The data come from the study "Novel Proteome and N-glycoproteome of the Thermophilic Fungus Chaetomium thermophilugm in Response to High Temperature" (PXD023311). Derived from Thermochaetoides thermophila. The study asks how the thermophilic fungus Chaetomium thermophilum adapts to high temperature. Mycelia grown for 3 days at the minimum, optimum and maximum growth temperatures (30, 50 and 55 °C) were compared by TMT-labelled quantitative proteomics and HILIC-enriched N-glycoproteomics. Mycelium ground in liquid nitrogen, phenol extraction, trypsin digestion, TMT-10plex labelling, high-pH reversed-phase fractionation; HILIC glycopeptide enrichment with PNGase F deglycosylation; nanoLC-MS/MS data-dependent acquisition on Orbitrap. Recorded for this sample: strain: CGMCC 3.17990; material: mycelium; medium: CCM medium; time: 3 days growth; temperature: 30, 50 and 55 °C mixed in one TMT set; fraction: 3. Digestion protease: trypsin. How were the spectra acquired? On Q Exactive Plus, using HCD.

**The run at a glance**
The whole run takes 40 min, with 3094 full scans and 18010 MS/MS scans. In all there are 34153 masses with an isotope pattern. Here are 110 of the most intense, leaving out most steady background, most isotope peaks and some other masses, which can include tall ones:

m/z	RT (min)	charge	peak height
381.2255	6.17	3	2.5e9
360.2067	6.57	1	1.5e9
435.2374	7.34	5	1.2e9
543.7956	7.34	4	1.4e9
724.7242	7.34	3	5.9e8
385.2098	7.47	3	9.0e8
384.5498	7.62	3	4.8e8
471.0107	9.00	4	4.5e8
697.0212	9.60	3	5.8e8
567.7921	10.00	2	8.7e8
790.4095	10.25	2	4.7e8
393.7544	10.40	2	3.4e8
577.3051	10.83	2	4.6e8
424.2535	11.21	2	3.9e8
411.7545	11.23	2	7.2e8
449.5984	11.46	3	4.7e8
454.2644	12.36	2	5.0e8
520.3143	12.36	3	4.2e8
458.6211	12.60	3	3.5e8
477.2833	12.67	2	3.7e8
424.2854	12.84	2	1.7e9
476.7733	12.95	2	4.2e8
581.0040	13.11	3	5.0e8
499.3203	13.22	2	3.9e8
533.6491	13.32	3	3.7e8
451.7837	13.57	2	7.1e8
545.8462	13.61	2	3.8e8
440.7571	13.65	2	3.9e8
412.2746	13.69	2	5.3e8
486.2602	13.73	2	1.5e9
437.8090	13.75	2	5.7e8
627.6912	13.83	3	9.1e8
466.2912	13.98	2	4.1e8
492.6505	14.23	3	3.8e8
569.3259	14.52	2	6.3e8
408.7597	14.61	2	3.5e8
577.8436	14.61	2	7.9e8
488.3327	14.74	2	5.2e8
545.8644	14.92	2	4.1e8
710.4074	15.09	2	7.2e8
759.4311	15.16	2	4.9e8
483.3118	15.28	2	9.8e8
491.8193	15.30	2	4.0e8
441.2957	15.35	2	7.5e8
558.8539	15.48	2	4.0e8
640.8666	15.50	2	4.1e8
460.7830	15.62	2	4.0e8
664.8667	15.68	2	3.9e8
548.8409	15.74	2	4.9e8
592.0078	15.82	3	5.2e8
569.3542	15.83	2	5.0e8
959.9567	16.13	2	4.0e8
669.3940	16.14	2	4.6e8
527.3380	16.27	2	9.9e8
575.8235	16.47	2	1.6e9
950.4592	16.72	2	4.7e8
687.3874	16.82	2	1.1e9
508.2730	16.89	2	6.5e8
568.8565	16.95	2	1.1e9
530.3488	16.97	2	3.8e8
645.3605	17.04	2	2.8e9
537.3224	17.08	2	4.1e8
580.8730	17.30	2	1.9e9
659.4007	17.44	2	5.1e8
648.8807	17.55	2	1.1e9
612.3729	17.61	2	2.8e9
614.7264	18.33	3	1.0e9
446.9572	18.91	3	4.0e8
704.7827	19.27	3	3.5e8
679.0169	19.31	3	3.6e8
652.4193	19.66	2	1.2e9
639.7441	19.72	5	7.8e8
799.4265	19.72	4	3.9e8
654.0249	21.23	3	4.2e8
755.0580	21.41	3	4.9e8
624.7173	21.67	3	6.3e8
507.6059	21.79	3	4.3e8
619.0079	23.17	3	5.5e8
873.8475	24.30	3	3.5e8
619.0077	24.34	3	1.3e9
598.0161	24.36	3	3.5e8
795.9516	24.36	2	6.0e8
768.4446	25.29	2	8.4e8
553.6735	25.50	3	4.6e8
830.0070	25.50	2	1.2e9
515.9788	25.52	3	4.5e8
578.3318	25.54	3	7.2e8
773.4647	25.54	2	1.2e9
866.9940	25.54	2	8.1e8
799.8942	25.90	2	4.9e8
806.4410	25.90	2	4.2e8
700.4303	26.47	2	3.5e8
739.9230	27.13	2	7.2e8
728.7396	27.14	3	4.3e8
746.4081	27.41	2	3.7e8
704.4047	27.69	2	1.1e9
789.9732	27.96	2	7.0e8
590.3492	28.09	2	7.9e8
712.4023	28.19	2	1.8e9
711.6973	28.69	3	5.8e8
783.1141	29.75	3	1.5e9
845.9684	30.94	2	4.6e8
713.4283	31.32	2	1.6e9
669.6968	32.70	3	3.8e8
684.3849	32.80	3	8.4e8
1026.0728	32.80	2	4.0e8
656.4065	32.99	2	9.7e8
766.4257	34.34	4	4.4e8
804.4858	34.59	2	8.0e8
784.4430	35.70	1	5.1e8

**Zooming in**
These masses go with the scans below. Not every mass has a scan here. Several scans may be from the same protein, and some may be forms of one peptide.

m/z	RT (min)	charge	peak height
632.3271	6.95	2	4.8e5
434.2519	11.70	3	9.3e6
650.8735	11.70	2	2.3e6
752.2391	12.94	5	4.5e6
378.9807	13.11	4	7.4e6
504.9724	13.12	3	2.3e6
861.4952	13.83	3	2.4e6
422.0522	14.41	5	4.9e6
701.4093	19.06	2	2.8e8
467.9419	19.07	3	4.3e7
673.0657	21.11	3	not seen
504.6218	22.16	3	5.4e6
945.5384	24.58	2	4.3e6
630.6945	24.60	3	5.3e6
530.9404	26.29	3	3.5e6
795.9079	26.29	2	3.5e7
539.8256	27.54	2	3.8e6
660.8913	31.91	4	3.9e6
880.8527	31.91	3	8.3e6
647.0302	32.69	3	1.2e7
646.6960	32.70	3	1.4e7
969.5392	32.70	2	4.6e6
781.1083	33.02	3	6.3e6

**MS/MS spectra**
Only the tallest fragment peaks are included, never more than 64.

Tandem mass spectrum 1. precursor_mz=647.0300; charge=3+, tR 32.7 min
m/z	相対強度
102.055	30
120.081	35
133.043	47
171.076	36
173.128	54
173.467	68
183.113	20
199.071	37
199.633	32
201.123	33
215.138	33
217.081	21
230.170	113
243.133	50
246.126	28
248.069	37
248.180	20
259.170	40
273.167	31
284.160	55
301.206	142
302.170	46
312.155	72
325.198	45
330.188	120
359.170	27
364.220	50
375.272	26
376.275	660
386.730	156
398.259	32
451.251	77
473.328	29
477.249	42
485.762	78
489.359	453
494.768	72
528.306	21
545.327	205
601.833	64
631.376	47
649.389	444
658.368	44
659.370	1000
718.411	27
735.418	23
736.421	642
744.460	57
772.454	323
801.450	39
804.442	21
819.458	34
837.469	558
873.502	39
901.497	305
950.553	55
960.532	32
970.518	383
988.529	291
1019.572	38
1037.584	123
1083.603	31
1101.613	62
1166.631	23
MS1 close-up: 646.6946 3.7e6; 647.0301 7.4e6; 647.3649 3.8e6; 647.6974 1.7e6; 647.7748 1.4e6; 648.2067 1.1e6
Labelled peaks: 102.055 is immonium E, 120.081 is immonium F, 133.043 is immonium C(cam), 173.128 is int(SL-CO), 183.113 is int(SL-H2O), 199.071 is int(ES-H2O), 201.123 is int(SL), 215.138 is int(LT), 217.081 is int(ES), 230.170 is whole tag, 243.133 is int(LE), 248.069 is int(SC[+57.0215]), 284.160 is int(SLT-H2O), 301.206 is b1, 302.170 is int(SLT), 325.198 is y3²⁺, 359.170 is int(PFN), 376.275 is y1, 398.259 is b2, 489.359 is y2, 545.327 is b3, 631.376 is y3-H2O, 649.389 is y3, 659.370 is b4, 718.411 is y4-H2O, 736.421 is y4, 744.460 is a5, 772.454 is b5, 837.469 is y5, 873.502 is a6, 901.497 is b6, 950.553 is y6, 960.532 is a7, 970.518 is b7-H2O, 988.529 is b7, 1019.572 is y7-H2O, 1037.584 is y7, 1083.603 is b8-H2O, 1101.613 is b8, 1166.631 is y8
Best candidate: [+229.1629]-APFNLESLTSC[+57.0215]IK[+229.1629] at M+1, probability 99%

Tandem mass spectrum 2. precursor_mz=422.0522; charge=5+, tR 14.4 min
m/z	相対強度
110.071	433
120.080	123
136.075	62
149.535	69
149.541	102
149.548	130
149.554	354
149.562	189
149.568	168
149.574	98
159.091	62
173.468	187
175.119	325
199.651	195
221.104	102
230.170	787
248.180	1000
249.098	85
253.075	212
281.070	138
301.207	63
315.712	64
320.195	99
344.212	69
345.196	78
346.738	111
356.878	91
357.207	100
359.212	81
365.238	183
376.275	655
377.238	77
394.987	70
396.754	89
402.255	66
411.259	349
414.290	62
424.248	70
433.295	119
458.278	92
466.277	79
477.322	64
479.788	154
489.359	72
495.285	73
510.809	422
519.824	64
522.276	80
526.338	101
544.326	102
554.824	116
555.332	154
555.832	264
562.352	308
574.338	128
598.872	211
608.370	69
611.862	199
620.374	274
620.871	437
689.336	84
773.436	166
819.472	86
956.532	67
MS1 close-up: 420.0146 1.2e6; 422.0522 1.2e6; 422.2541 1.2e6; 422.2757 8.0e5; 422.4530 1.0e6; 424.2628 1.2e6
Labelled peaks: none
Best candidate: no confident match

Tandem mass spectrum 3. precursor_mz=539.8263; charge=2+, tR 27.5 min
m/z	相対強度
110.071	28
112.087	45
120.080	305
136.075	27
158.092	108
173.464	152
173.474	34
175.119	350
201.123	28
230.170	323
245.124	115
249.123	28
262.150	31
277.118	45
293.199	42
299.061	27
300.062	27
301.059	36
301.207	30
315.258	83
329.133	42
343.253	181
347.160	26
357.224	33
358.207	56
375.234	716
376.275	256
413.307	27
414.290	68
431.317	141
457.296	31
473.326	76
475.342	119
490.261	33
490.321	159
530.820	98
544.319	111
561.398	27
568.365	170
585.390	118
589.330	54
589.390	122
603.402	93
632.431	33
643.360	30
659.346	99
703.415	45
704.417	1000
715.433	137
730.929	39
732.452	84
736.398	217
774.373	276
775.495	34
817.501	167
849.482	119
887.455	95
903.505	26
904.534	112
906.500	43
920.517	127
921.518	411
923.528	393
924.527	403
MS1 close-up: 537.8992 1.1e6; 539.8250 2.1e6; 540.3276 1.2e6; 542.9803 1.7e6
Labelled peaks: 112.087 is immonium R-NH3, 120.080 is immonium F, 158.092 is y1-NH3, 175.119 is y1, 201.123 is int(LS), 230.170 is whole tag, 245.124 is y2-NH3, 262.150 is y2, 315.258 is a1, 343.253 is b1, 357.224 is y3-H2O, 358.207 is y3-NH3, 375.234 is y3, 490.261 is y4, 490.321 is b2, 530.820 is p-H2O²⁺, 561.398 is a3, 589.330 is y5, 589.390 is b3, 704.417 is b4, 736.398 is y6, 817.501 is b5, 904.534 is b6
Best candidate: [+229.1629]-LFVDLSR, probability 99%

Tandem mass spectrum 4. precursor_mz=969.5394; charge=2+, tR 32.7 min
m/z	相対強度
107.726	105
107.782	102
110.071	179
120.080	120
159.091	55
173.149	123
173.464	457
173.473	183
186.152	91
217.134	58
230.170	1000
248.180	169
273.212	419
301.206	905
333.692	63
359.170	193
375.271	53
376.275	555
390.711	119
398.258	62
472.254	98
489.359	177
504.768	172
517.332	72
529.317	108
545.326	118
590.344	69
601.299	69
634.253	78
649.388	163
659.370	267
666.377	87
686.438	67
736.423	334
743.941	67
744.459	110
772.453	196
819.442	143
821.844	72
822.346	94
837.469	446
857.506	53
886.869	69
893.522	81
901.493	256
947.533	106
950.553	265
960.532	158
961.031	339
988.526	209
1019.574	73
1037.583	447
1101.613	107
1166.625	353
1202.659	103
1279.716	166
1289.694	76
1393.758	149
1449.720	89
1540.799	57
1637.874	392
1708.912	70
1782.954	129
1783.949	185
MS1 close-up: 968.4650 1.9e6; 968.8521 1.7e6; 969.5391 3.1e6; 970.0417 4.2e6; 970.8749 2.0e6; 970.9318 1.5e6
Labelled peaks: 120.080 is immonium F, 230.170 is whole tag, 273.212 is a1, 301.206 is b1, 359.170 is int(PFN), 376.275 is y1, 398.258 is b2, 472.254 is int(PFNL), 489.359 is y2, 517.332 is a3, 545.326 is b3, 601.299 is int(PFNLE), 649.388 is y3, 659.370 is b4, 736.423 is y4, 744.459 is a5, 772.453 is b5, 819.442 is y12²⁺, 837.469 is y5, 901.493 is b6, 950.553 is y6, 960.532 is p-H2O²⁺, 961.031 is p-NH3²⁺, 988.526 is b7, 1019.574 is y7-H2O, 1037.583 is y7, 1101.613 is b8, 1166.625 is y8, 1202.659 is b9, 1279.716 is y9, 1289.694 is b10, 1393.758 is y10, 1449.720 is b11, 1637.874 is y12
Best candidate: [+229.1629]-APFNLESLTSC[+57.0215]IK[+229.1629], probability 99%

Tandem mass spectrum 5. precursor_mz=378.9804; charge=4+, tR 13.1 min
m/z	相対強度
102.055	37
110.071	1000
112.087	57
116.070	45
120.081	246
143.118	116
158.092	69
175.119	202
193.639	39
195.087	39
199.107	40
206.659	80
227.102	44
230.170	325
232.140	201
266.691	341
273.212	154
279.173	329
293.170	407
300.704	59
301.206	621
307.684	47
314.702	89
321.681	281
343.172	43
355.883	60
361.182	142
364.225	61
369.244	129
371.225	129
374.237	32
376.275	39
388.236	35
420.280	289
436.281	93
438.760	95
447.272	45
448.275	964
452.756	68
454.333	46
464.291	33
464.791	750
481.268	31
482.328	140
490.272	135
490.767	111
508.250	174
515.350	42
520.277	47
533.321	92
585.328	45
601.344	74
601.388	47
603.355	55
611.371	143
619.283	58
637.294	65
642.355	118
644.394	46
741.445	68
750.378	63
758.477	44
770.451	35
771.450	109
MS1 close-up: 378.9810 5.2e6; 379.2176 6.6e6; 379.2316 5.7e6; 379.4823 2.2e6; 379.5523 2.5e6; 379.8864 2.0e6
Labelled peaks: 102.055 is immonium E, 110.071 is immonium H, 112.087 is immonium R-NH3, 120.081 is immonium F, 158.092 is y1-NH3, 175.119 is y1, 195.087 is int(HG), 199.107 is int(PE-CO), 227.102 is int(PE), 230.170 is whole tag, 266.691 is y2²⁺, 273.212 is a1, 293.170 is b3²⁺, 301.206 is b1, 321.681 is b4²⁺, 355.883 is y7³⁺, 371.225 is y4-NH3²⁺, 420.280 is a2, 436.281 is y5²⁺, 448.275 is b2, 464.791 is y6²⁺, 515.350 is y2-NH3, 533.321 is y7²⁺, 585.328 is b3, 642.355 is b4, 644.394 is y3-NH3, 741.445 is y4-NH3, 758.477 is y4
Best candidate: [+229.1629]-AFHGLPEK[+229.1629]R, probability 99%
Likely interfering peptide: [+229.1629]-RLEFEGR, charge 3, m/z 379.22; its peaks: 232.140 is y2, 361.182 is y3, 508.250 is y4, 637.294 is y5, 750.378 is y6

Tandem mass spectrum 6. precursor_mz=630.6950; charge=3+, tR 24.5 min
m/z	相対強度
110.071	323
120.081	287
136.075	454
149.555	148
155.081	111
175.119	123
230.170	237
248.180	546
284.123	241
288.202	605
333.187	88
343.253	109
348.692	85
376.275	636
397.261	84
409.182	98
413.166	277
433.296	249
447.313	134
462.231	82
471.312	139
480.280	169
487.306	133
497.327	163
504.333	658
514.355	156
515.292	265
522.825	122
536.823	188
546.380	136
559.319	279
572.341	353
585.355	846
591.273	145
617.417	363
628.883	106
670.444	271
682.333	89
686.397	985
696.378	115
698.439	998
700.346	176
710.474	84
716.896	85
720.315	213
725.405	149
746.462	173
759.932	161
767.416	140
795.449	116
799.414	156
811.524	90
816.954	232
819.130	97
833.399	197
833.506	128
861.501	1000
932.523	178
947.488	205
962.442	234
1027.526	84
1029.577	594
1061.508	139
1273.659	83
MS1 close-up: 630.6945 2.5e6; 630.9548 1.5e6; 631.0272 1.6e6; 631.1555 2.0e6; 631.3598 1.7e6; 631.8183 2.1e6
Labelled peaks: 136.075 is immonium Y, 155.081 is int(PG), 230.170 is whole tag, 284.123 is int(PGE), 343.253 is b1, 376.275 is y1, 413.166 is int(PGEE), 471.312 is b2, 487.306 is y2-NH3, 504.333 is y2, 515.292 is y7²⁺, 585.355 is b3, 617.417 is y3, 670.444 is a4, 698.439 is b4, 746.462 is y4, 833.506 is a5, 861.501 is b5, 932.523 is y6, 1029.577 is y7, 1273.659 is b9
Best candidate: [+229.1629]-LQNIYPGEELQK[+229.1629], probability 99%

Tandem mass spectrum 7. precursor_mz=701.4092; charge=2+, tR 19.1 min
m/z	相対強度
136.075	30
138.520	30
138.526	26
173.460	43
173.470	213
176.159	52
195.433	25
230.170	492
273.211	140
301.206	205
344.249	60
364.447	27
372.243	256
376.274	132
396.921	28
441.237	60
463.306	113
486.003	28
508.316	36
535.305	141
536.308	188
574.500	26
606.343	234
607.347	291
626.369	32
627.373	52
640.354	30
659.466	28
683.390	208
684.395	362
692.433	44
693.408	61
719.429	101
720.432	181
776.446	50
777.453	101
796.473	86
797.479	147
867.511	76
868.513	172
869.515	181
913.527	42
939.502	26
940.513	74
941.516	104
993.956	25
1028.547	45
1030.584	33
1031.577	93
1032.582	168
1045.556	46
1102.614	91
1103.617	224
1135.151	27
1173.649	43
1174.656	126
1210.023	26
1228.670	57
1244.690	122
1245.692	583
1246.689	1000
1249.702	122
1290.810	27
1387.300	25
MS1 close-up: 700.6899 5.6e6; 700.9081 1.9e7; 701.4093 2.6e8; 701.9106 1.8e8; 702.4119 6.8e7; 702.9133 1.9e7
Labelled peaks: 136.075 is immonium Y, 230.170 is whole tag, 273.211 is a1, 301.206 is b1, 344.249 is a2, 372.243 is b2, 376.274 is y1, 463.306 is y2, 535.305 is b3, 606.343 is b4, 626.369 is y3, 683.390 is y4, 719.429 is b5, 776.446 is b6, 796.473 is y5, 867.511 is y6, 939.502 is b7
Best candidate: [+229.1629]-AAYAIGYSK[+229.1629], probability 99%

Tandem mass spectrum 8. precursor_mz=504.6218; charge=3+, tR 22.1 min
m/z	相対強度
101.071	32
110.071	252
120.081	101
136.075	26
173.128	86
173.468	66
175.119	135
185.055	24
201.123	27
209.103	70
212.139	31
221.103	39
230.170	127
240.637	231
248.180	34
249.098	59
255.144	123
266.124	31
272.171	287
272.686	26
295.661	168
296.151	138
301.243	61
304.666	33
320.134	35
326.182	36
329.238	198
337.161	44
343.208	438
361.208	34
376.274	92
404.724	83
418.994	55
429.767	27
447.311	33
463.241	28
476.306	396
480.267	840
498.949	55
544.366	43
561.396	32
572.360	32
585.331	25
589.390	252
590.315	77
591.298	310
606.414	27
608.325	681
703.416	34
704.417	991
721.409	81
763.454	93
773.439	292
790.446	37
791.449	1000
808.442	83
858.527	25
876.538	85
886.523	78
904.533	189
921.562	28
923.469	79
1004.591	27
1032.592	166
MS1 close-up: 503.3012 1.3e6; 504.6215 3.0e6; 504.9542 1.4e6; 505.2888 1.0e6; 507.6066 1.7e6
Labelled peaks: 101.071 is immonium Q, 110.071 is immonium H, 120.081 is immonium F, 173.128 is int(SI-CO), 175.119 is y1, 201.123 is int(SI), 209.103 is int(HA), 230.170 is whole tag, 240.637 is y4²⁺, 255.144 is y2-NH3, 266.124 is int(QH), 272.171 is y2, 296.151 is y5-NH3²⁺, 301.243 is a1, 304.666 is y5²⁺, 326.182 is y3-NH3, 329.238 is b1, 337.161 is int(QHA), 343.208 is y3, 361.208 is y6²⁺, 404.724 is y7²⁺, 463.241 is y4-NH3, 476.306 is b2, 480.267 is y4, 498.949 is p-NH3³⁺, 561.396 is a3, 585.331 is b8²⁺, 589.390 is b3, 591.298 is y5-NH3, 608.325 is y5, 704.417 is b4, 721.409 is y6, 763.454 is a5, 773.439 is b5-H2O, 791.449 is b5, 808.442 is y7, 876.538 is a6, 886.523 is b6-H2O, 904.533 is b6, 923.469 is y8, 1004.591 is a7, 1032.592 is b7
Best candidate: [+229.1629]-VFLDSIQHAPR, probability 99%

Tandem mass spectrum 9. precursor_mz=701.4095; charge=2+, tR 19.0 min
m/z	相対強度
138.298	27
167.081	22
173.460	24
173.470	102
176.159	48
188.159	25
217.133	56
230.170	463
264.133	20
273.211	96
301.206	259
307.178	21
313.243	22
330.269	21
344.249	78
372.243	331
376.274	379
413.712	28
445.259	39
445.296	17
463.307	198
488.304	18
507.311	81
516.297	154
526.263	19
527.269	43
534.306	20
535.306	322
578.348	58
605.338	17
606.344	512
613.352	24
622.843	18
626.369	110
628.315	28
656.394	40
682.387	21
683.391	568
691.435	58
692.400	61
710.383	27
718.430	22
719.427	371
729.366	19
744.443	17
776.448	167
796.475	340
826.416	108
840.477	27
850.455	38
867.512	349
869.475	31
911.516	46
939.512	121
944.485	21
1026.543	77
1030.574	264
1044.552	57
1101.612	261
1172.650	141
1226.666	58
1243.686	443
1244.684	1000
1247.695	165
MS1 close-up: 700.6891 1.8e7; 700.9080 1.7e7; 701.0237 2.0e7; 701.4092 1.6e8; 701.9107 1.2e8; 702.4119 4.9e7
The same precursor as scan 7 and at about the same time. The peaks in common include scan 7's b6, b7, y1, y2, y3, y4, y5 and y6.
Labelled peaks: 230.170 is whole tag, 273.211 is a1, 301.206 is b1, 344.249 is a2, 372.243 is b2, 376.274 is y1, 445.296 is y2-H2O, 463.307 is y2, 507.311 is a3, 535.306 is b3, 578.348 is a4, 606.344 is b4, 626.369 is y3, 683.391 is y4, 691.435 is a5, 692.400 is p-H2O²⁺, 719.427 is b5, 776.448 is b6, 796.475 is y5, 867.512 is y6, 911.516 is a7, 939.512 is b7, 1026.543 is b8, 1030.574 is y7, 1101.612 is y8
Best candidate: [+229.1629]-AAYAIGYSK[+229.1629], probability 99%

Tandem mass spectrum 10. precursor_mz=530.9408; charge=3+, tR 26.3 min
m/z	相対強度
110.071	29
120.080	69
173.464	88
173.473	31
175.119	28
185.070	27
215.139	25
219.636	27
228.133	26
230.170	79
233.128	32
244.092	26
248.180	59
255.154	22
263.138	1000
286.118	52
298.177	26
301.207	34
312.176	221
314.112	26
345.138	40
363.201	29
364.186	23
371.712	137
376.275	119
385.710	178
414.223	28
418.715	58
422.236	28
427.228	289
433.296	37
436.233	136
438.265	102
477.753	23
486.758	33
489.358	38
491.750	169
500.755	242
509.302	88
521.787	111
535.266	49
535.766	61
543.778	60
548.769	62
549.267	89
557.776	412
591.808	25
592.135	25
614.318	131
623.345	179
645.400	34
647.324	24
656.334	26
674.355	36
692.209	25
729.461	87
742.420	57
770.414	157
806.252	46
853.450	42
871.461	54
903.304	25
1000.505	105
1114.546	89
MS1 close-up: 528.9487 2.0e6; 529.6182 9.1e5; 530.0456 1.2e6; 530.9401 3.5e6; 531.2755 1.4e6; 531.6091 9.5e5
Labelled peaks: 110.071 is immonium H, 120.080 is immonium F, 215.139 is int(LT), 219.636 is b2²⁺, 228.133 is int(NL), 230.170 is whole tag, 244.092 is int(EN), 255.154 is b3²⁺, 263.138 is y2, 301.207 is b1, 312.176 is b4²⁺, 345.138 is int(TEN), 364.186 is y3, 385.710 is b5²⁺, 427.228 is b6-H2O²⁺, 436.233 is b6²⁺, 438.265 is b2, 491.750 is b7-H2O²⁺, 500.755 is b7²⁺, 509.302 is b3, 548.769 is b8-H2O²⁺, 549.267 is b8-NH3²⁺, 557.776 is b8²⁺, 614.318 is b9²⁺, 623.345 is b4, 656.334 is b10-NH3²⁺, 742.420 is a5, 770.414 is b5, 853.450 is b6-H2O, 871.461 is b6, 1000.505 is b7, 1114.546 is b8
Best candidate: [+229.1629]-AHANFTENLTPF, probability 99%

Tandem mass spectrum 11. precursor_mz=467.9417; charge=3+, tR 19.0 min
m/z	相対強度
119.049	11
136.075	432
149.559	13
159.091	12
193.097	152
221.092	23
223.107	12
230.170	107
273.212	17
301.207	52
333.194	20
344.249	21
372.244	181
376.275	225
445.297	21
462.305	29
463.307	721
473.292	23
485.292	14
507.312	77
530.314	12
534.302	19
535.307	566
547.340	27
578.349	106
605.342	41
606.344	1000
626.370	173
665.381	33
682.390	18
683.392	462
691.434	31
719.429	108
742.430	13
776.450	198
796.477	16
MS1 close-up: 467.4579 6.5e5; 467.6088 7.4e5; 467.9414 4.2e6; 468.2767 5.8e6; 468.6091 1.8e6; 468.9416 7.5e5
The same neutral mass as scan 7, at another charge and at about the same time. Shared peaks include scan 7's b4, b5, b6, y1, y2, y3, y4 and y5.
Labelled peaks: 136.075 is immonium Y, 193.097 is int(GY-CO), 221.092 is int(GY), 230.170 is whole tag, 273.212 is a1, 301.207 is b1, 333.194 is y4-H2O²⁺, 344.249 is a2, 372.244 is b2, 376.275 is y1, 445.297 is y2-H2O, 463.307 is y2, 507.312 is a3, 535.307 is b3, 578.349 is a4, 606.344 is b4, 626.370 is y3, 665.381 is y4-H2O, 683.392 is y4, 691.434 is a5, 719.429 is b5, 776.450 is b6, 796.477 is y5
Best candidate: [+229.1629]-AAYAIGYSK[+229.1629], probability 99%

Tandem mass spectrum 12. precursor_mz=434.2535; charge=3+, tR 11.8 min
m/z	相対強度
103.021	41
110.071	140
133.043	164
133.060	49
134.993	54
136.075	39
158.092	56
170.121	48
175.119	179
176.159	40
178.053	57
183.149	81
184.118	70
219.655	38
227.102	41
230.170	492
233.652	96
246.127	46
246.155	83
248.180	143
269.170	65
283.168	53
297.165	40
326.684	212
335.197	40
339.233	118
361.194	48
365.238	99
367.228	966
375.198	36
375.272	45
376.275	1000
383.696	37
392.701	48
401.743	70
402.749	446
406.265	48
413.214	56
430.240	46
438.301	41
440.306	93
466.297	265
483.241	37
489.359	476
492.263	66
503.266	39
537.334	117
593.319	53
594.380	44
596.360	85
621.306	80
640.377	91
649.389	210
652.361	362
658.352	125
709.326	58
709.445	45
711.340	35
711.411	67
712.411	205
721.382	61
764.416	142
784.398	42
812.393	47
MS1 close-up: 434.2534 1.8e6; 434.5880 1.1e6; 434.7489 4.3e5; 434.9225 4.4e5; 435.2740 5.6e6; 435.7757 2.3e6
Labelled peaks: 110.071 is immonium H, 133.043 is immonium C(cam), 184.118 is b1²⁺, 230.170 is whole tag, 233.652 is b2²⁺, 269.170 is b3²⁺, 326.684 is b4²⁺, 339.233 is a1, 367.228 is b1, 376.275 is y1, 438.301 is a2, 466.297 is b2, 489.359 is y2, 537.334 is b3, 649.389 is y3, 652.361 is b4, 764.416 is y4, 784.398 is a5, 812.393 is b5
Best candidate: [+229.1629]-HVADC[+57.0215]LK[+229.1629], probability 99%

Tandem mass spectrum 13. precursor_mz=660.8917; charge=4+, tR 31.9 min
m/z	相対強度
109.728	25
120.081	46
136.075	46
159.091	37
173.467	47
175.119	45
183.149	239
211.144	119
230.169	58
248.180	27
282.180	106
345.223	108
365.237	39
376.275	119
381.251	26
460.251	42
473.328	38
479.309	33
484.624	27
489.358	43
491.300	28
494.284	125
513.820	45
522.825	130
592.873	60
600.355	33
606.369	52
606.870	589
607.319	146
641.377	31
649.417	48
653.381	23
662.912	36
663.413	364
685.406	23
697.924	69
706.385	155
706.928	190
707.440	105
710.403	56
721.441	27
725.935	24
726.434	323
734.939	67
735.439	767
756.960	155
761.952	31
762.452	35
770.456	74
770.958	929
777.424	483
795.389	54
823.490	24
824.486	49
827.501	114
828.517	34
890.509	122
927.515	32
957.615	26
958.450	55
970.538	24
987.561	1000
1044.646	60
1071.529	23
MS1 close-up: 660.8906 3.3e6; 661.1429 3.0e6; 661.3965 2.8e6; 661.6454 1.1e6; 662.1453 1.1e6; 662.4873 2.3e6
Labelled peaks: 120.081 is immonium F, 175.119 is y1, 183.149 is int(IP-CO), 211.144 is int(IP), 230.169 is whole tag, 282.180 is int(PAL), 345.223 is y3, 381.251 is int(PIAV), 460.251 is y4, 479.309 is b4²⁺, 494.284 is y9²⁺, 513.820 is b5-H2O²⁺, 522.825 is b5²⁺, 606.870 is b7²⁺, 607.319 is y5, 663.413 is b8²⁺, 697.924 is b9-H2O²⁺, 706.385 is y6, 706.928 is b9²⁺, 726.434 is b10-H2O²⁺, 735.439 is b10²⁺, 761.952 is b11-H2O²⁺, 762.452 is b11-NH3²⁺, 770.958 is b11²⁺, 777.424 is y7, 827.501 is b12²⁺, 890.509 is y8, 957.615 is b4, 970.538 is y9-NH3, 987.561 is y9, 1044.646 is b5
Best candidate: [+229.1629]-K[+229.1629]LEQSPALSGAIPIAVFDVAR, probability 99%

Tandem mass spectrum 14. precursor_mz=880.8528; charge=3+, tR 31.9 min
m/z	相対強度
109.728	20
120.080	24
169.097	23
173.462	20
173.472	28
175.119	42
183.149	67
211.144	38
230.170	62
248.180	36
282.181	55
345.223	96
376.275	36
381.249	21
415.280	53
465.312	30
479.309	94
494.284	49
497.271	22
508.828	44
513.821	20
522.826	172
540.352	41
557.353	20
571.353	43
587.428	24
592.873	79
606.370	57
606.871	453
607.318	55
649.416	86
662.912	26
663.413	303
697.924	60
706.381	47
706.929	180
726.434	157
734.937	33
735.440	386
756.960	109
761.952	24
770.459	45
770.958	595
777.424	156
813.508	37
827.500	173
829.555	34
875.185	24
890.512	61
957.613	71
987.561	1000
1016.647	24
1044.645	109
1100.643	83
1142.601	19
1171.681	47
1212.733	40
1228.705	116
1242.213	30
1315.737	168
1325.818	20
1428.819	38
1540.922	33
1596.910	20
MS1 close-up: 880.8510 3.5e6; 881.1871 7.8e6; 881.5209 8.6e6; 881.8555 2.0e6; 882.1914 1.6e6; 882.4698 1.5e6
The same neutral mass as scan 13, in a different charge state and at about the same time. Shared peaks include that scan's y1, y3, y5, y6, y7, y8, y9 and y9²⁺.
Labelled peaks: 120.080 is immonium F, 169.097 is int(PA), 175.119 is y1, 183.149 is int(IP-CO), 211.144 is int(IP), 230.170 is whole tag, 282.181 is int(PAL), 345.223 is y3, 381.249 is int(PIAV), 415.280 is b3²⁺, 479.309 is b4²⁺, 494.284 is y9²⁺, 497.271 is int(PALSGA), 513.821 is b5-H2O²⁺, 522.826 is b5²⁺, 571.353 is b6²⁺, 587.428 is b1, 606.871 is b7²⁺, 607.318 is y5, 663.413 is b8²⁺, 697.924 is b9-H2O²⁺, 706.381 is y6, 706.929 is b9²⁺, 726.434 is b10-H2O²⁺, 735.440 is b10²⁺, 761.952 is b11-H2O²⁺, 770.958 is b11²⁺, 777.424 is y7, 827.500 is b12²⁺, 829.555 is b3, 875.185 is p-NH3³⁺, 890.512 is y8, 957.613 is b4, 987.561 is y9, 1016.647 is a5, 1044.645 is b5, 1100.643 is y10, 1171.681 is y11, 1212.733 is b7, 1228.705 is y12, 1315.737 is y13, 1325.818 is b8, 1428.819 is y14, 1596.910 is y16
Best candidate: [+229.1629]-K[+229.1629]LEQSPALSGAIPIAVFDVAR, probability 99%

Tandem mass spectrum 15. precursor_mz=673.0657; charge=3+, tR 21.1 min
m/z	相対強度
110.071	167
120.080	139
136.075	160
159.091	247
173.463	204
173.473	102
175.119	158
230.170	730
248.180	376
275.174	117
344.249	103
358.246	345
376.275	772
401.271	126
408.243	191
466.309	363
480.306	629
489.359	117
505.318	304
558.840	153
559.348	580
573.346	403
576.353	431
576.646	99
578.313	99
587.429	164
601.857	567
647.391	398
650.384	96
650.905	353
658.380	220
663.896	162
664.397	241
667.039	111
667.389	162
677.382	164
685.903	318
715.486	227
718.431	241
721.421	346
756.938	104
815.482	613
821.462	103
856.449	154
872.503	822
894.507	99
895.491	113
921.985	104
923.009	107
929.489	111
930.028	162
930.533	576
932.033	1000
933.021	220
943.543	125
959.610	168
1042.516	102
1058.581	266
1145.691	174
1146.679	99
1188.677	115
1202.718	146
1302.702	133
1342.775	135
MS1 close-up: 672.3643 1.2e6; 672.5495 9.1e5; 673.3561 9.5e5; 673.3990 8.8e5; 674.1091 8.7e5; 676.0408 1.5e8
Labelled peaks: 120.080 is immonium F, 159.091 is immonium W, 230.170 is whole tag, 358.246 is b2²⁺, 376.275 is y1, 408.243 is y6²⁺, 480.306 is b4²⁺, 505.318 is y2, 573.346 is b5²⁺, 576.353 is y3, 587.429 is b1, 601.857 is b6²⁺, 647.391 is y4, 650.384 is b7²⁺, 667.389 is p-NH3³⁺, 677.382 is b8-NH3²⁺, 685.903 is b8²⁺, 715.486 is b2, 718.431 is y5, 721.421 is b9²⁺, 756.938 is b10²⁺, 815.482 is y6, 821.462 is b11²⁺, 872.503 is y7, 959.610 is b4, 1058.581 is y8, 1145.691 is b5, 1202.718 is b6, 1302.702 is y10
Best candidate: [+229.1629]-K[+229.1629]QPFWGPAAAEK[+229.1629], probability 99%

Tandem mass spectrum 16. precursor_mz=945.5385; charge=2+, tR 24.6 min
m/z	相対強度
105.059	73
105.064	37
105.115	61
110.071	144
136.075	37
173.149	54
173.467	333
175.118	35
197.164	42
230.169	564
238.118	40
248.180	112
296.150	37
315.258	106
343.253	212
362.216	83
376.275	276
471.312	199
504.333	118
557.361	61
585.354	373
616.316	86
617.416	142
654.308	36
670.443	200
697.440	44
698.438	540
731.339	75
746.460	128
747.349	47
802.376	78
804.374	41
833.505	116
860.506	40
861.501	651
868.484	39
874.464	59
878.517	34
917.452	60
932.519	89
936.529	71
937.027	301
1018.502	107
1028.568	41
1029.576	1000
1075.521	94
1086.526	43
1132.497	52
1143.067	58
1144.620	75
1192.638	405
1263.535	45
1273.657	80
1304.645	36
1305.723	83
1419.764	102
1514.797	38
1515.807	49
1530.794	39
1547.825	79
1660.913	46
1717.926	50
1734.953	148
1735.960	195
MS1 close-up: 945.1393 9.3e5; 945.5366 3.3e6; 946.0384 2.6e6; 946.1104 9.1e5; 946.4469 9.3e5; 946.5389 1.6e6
The same neutral mass as scan 6, at another charge and at about the same time. Shared peaks include scan 6's b5, b9, y1, y2, y3, y4, y6 and y7.
Labelled peaks: 136.075 is immonium Y, 230.169 is whole tag, 315.258 is a1, 343.253 is b1, 376.275 is y1, 471.312 is b2, 504.333 is y2, 557.361 is a3, 585.354 is b3, 617.416 is y3, 654.308 is int(PGEELQ), 670.443 is a4, 698.438 is b4, 746.460 is y4, 833.505 is a5, 861.501 is b5, 932.519 is y6, 936.529 is p-H2O²⁺, 937.027 is p-NH3²⁺, 1029.576 is y7, 1144.620 is b8, 1192.638 is y8, 1273.657 is b9, 1305.723 is y9, 1419.764 is y10, 1514.797 is b11, 1515.807 is b11 13C, 1530.794 is y11-NH3, 1547.825 is y11
Best candidate: [+229.1629]-LQNIYPGEELQK[+229.1629], probability 99%

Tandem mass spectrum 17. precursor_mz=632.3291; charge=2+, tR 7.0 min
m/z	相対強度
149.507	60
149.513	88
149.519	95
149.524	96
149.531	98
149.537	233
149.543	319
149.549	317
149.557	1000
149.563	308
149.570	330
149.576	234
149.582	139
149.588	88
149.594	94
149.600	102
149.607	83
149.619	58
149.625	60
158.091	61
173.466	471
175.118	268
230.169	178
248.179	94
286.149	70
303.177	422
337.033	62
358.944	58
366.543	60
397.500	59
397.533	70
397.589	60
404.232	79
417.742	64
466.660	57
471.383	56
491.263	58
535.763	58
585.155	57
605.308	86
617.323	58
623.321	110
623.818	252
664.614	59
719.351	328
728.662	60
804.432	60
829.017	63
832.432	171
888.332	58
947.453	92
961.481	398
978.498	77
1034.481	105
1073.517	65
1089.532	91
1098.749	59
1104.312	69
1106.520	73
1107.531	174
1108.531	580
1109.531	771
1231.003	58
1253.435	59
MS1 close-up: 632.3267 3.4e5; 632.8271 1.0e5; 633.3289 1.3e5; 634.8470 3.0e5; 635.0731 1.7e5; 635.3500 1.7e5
Labelled peaks: 158.091 is y1-NH3, 175.118 is y1, 230.169 is whole tag, 286.149 is y2-NH3, 303.177 is y2, 404.232 is b2, 491.263 is b3, 605.308 is b4, 623.321 is p-H2O²⁺, 623.818 is p-NH3²⁺, 719.351 is b5, 832.432 is b6, 947.453 is y8, 961.481 is b7, 1089.532 is b8
Best candidate: [+229.1629]-SSSNNIEQR, probability 99%

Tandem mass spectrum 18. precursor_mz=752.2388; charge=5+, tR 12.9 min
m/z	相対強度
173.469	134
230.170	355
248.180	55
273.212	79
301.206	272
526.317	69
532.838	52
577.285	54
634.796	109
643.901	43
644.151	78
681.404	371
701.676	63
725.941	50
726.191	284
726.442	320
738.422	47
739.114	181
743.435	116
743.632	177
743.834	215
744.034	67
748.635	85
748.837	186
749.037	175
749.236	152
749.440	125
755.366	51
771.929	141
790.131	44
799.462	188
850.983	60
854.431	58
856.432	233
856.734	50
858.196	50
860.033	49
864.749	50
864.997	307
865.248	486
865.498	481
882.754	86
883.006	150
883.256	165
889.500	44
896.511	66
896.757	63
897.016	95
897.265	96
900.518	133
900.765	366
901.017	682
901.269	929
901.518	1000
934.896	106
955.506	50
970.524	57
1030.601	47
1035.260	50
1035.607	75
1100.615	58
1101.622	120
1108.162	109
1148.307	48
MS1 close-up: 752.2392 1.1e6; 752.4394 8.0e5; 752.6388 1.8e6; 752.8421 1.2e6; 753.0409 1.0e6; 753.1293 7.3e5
Labelled peaks: 230.170 is whole tag, 273.212 is a1, 301.206 is b1, 526.317 is b3, 532.838 is y5²⁺, 681.404 is y8²⁺, 739.114 is y14³⁺, 748.635 is p-H2O⁵⁺, 748.837 is p-NH3⁵⁺, 749.037 is p-NH3⁵⁺ 13C, 749.236 is p-NH3⁵⁺ 13C2, 749.440 is p-NH3⁵⁺ 13C3, 771.929 is b10²⁺, 799.462 is b16³⁺, 856.432 is b6, 858.196 is y15³⁺, 860.033 is y9²⁺, 934.896 is y17³⁺, 955.506 is b7, 970.524 is b14²⁺, 1035.260 is y20³⁺, 1108.162 is y14²⁺
Best candidate: [+229.1629]-APQQSDVTEK[+229.1629]PTAQVK[+229.1629]PAETTEK[+229.1629]K[+229.1629], probability 90%

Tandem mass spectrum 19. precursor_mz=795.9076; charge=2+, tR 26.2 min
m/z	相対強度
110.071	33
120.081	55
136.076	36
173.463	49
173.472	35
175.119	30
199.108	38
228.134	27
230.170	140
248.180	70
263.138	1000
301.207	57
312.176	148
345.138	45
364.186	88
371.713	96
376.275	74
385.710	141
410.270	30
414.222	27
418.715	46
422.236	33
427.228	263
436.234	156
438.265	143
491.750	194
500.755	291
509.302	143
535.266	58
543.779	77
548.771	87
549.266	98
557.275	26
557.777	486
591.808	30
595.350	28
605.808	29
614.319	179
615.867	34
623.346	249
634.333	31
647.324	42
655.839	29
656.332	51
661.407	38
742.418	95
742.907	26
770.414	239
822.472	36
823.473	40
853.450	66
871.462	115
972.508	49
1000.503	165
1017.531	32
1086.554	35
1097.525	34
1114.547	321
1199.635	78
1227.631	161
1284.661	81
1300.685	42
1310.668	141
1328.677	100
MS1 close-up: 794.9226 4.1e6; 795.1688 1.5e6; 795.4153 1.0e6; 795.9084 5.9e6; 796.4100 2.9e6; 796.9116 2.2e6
The same neutral mass as scan 10, in a different charge state and at about the same time. Recurring here: that scan's b6²⁺, b7, b7²⁺, b8, b8²⁺, b9²⁺, y2 and y3.
Labelled peaks: 110.071 is immonium H, 120.081 is immonium F, 199.108 is int(TP), 228.134 is int(NL), 230.170 is whole tag, 263.138 is y2, 301.207 is b1, 345.138 is int(TEN), 364.186 is y3, 410.270 is a2, 427.228 is b6-H2O²⁺, 436.234 is b6²⁺, 438.265 is b2, 491.750 is b7-H2O²⁺, 500.755 is b7²⁺, 509.302 is b3, 548.771 is b8-H2O²⁺, 549.266 is b8-NH3²⁺, 557.777 is b8²⁺, 595.350 is a4, 605.808 is b9-NH3²⁺, 614.319 is b9²⁺, 623.346 is b4, 655.839 is b10-H2O²⁺, 656.332 is b10-NH3²⁺, 742.418 is a5, 770.414 is b5, 853.450 is b6-H2O, 871.462 is b6, 972.508 is a7, 1000.503 is b7, 1086.554 is a8, 1097.525 is b8-NH3, 1114.547 is b8, 1199.635 is a9, 1227.631 is b9, 1300.685 is a10, 1310.668 is b10-H2O, 1328.677 is b10
Best candidate: [+229.1629]-AHANFTENLTPF, probability 99%

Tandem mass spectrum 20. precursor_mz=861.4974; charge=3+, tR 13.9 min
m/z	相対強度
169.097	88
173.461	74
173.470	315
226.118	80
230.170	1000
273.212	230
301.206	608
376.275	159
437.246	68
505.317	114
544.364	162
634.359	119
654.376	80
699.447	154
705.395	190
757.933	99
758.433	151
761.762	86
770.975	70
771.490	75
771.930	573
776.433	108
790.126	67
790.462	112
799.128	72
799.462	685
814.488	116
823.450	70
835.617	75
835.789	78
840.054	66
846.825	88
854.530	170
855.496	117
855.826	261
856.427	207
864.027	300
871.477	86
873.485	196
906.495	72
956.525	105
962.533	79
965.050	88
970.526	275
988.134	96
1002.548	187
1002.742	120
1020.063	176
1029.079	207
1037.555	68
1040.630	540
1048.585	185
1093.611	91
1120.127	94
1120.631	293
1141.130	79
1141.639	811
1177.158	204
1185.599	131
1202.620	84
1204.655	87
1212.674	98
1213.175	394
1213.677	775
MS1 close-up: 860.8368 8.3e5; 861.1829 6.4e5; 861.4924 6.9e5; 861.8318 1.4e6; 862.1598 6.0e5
Compared with scan 18, this peptide measures about 1174.69 Da lighter. The peaks in common include that scan's b1, b6, b10²⁺ and b14²⁺.
Labelled peaks: 169.097 is y2-H2O, 226.118 is int(PQ), 230.170 is whole tag, 273.212 is a1, 301.206 is b1, 544.364 is y3, 654.376 is b4, 699.447 is y9²⁺, 771.490 is y5, 771.930 is b10²⁺, 814.488 is y11²⁺, 854.530 is int(PTAQVK[+229.1629]), 855.496 is p-H2O³⁺, 855.826 is p-NH3³⁺, 856.427 is b6, 864.027 is y12²⁺, 906.495 is b13²⁺, 965.050 is y14²⁺, 970.526 is b14²⁺, 1020.063 is b15²⁺, 1029.079 is y15²⁺, 1040.630 is y8, 1141.639 is y17²⁺, 1185.599 is b9
Best candidate: [+229.1629]-APQQSDVTEK[+229.1629]PTAQVK[+229.1629]PA, probability 99%

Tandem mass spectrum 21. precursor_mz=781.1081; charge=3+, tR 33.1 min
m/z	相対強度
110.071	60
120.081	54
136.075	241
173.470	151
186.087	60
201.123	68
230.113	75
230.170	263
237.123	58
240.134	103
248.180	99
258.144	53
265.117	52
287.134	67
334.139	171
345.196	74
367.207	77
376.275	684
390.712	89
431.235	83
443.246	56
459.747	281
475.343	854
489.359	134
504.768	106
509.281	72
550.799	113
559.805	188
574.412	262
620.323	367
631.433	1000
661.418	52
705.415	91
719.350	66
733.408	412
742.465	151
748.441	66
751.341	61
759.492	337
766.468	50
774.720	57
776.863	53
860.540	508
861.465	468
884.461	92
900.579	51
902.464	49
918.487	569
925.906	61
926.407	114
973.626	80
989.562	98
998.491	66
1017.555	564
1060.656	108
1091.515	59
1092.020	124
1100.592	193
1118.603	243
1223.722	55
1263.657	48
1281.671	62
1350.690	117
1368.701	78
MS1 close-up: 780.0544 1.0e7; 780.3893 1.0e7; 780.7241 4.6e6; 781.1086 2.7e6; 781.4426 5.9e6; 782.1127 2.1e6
Labelled peaks: 120.081 is immonium F, 136.075 is immonium Y, 186.087 is int(QG), 201.123 is int(VT), 230.113 is int(TQ), 230.170 is whole tag, 237.123 is int(TY-CO), 240.134 is int(GVT-H2O), 258.144 is int(GVT), 265.117 is int(TY), 287.134 is int(TQG), 376.275 is y1, 475.343 is y2, 574.412 is y3, 620.323 is b3, 631.433 is y4, 705.415 is a4, 733.408 is b4, 742.465 is y5-NH3, 759.492 is y5, 860.540 is y6, 861.465 is b5, 918.487 is b6, 973.626 is y7, 989.562 is a7, 1017.555 is b7, 1060.656 is y8, 1100.592 is b8-H2O, 1118.603 is b8, 1223.722 is y9, 1263.657 is b9-H2O, 1281.671 is b9, 1350.690 is b10-H2O, 1368.701 is b10
Best candidate: [+229.1629]-EFNIQGVTYSLTQGVVK[+229.1629], probability 99%

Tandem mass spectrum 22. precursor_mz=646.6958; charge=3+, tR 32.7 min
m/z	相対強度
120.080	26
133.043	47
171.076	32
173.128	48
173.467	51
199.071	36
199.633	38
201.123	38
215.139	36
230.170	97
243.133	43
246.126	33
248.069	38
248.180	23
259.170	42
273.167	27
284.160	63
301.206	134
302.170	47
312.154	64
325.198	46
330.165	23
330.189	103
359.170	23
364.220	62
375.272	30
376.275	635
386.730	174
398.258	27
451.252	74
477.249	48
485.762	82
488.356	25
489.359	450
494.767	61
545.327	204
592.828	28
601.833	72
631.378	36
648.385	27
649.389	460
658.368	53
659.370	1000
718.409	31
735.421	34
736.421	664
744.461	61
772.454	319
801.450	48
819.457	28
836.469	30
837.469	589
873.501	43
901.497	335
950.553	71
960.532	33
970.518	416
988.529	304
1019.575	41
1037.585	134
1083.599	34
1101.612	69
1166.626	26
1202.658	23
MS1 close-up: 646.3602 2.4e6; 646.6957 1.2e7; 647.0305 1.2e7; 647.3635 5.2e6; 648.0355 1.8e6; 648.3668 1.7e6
Same neutral mass as scan 4, at another charge and at about the same time. The peaks in common include scan 4's y1, y2, y3, y4, y5, y6, y7 and y8.
Labelled peaks: 120.080 is immonium F, 133.043 is immonium C(cam), 173.128 is int(SL-CO), 201.123 is int(SL), 215.139 is int(LT), 230.170 is whole tag, 243.133 is int(LE), 248.069 is int(SC[+57.0215]), 284.160 is int(SLT-H2O), 301.206 is b1, 302.170 is int(SLT), 312.154 is int(LES-H2O), 325.198 is y3²⁺, 330.165 is int(LES), 359.170 is int(PFN), 376.275 is y1, 398.258 is b2, 489.359 is y2, 545.327 is b3, 631.378 is y3-H2O, 649.389 is y3, 659.370 is b4, 718.409 is y4-H2O, 736.421 is y4, 744.461 is a5, 772.454 is b5, 837.469 is y5, 873.501 is a6, 901.497 is b6, 950.553 is y6, 960.532 is a7, 970.518 is b7-H2O, 988.529 is b7, 1019.575 is y7-H2O, 1037.585 is y7, 1083.599 is b8-H2O, 1101.612 is b8, 1166.626 is y8, 1202.658 is b9
Best candidate: [+229.1629]-APFNLESLTSC[+57.0215]IK[+229.1629], probability 99%

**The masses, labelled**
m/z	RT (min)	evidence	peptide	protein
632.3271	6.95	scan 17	[+229.1629]-SSSNNIEQR	Reverse transcriptase domain-containing protein (G0S062)
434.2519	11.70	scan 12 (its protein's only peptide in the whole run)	[+229.1629]-HVADC[+57.0215]LK[+229.1629]	Uncharacterized protein (G0S6A5) (rests on one peptide)
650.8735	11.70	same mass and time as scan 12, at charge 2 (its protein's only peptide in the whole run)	[+229.1629]-HVADC[+57.0215]LK[+229.1629]	Uncharacterized protein (G0S6A5) (rests on one peptide)
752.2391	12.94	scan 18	[+229.1629]-APQQSDVTEK[+229.1629]PTAQVK[+229.1629]PAETTEK[+229.1629]K[+229.1629]	Ribosomal protein bL31m N-terminal domain-containing protein (G0SH12)
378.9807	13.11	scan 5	[+229.1629]-AFHGLPEK[+229.1629]R	Zn(2)-C6 fungal-type domain-containing protein (G0SD53)
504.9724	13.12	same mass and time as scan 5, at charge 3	[+229.1629]-AFHGLPEK[+229.1629]R	Zn(2)-C6 fungal-type domain-containing protein (G0SD53)
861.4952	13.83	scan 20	[+229.1629]-APQQSDVTEK[+229.1629]PTAQVK[+229.1629]PA	Ribosomal protein bL31m N-terminal domain-containing protein (G0SH12)
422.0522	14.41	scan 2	unknown	-
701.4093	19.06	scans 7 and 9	[+229.1629]-AAYAIGYSK[+229.1629]	Glutathione S-transferase-like protein (G0SGH6)
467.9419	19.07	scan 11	[+229.1629]-AAYAIGYSK[+229.1629]	Glutathione S-transferase-like protein (G0SGH6)
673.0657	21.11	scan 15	[+229.1629]-K[+229.1629]QPFWGPAAAEK[+229.1629]	U3 snoRNP protein (G0S387)
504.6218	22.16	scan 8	[+229.1629]-VFLDSIQHAPR	Zn(2)-C6 fungal-type domain-containing protein (G0SD53)
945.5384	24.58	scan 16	[+229.1629]-LQNIYPGEELQK[+229.1629]	Reverse transcriptase domain-containing protein (G0S062)
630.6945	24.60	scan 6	[+229.1629]-LQNIYPGEELQK[+229.1629]	Reverse transcriptase domain-containing protein (G0S062)
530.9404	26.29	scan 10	[+229.1629]-AHANFTENLTPF	Glutathione S-transferase-like protein (G0SGH6)
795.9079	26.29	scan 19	[+229.1629]-AHANFTENLTPF	Glutathione S-transferase-like protein (G0SGH6)
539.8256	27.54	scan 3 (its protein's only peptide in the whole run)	[+229.1629]-LFVDLSR	Zinc finger domain-containing protein (G0SFQ6) (rests on one peptide)
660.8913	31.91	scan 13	[+229.1629]-K[+229.1629]LEQSPALSGAIPIAVFDVAR	U3 snoRNP protein (G0S387)
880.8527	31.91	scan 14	[+229.1629]-K[+229.1629]LEQSPALSGAIPIAVFDVAR	U3 snoRNP protein (G0S387)
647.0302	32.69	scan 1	[+229.1629]-APFNLESLTSC[+57.0215]IK[+229.1629] at M+1	Reverse transcriptase domain-containing protein (G0S062)
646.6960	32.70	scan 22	[+229.1629]-APFNLESLTSC[+57.0215]IK[+229.1629]	Reverse transcriptase domain-containing protein (G0S062)
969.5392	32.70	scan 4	[+229.1629]-APFNLESLTSC[+57.0215]IK[+229.1629]	Reverse transcriptase domain-containing protein (G0S062)
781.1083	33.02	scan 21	[+229.1629]-EFNIQGVTYSLTQGVVK[+229.1629]	NEDD8-activating enzyme E1 catalytic subunit (G0SCF8)

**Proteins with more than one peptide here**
- Scans 1, 4, 6, 16, 17 and 22: 3 peptides of Reverse transcriptase domain-containing protein (CTHT_0008870, G0S062, Chaetomium thermophilum). These scans cover residues 212-224, 352-360 and 788-799 of its 914 residues.
- Scans 5 and 8: 2 peptides of Zn(2)-C6 fungal-type domain-containing protein (CTHT_0050850, G0SD53, Chaetomium thermophilum). These scans cover residues 520-530 and 946-954 of its 1236 residues.
- Scans 7, 9, 10, 11 and 19: 2 peptides of Glutathione S-transferase-like protein (CTHT_0066360, G0SGH6, Chaetomium thermophilum). These scans cover residues 68-79 and 106-114 of its 149 residues.
- Scans 13, 14 and 15: 2 peptides of U3 snoRNP protein (CTHT_0020090, G0S387, Chaetomium thermophilum). These scans cover residues 267-299 of its 414 residues.
- Scans 18 and 20: 2 peptides of Ribosomal protein bL31m N-terminal domain-containing protein (CTHT_0068300, G0SH12, Chaetomium thermophilum). These scans cover residues 171-194 of its 252 residues.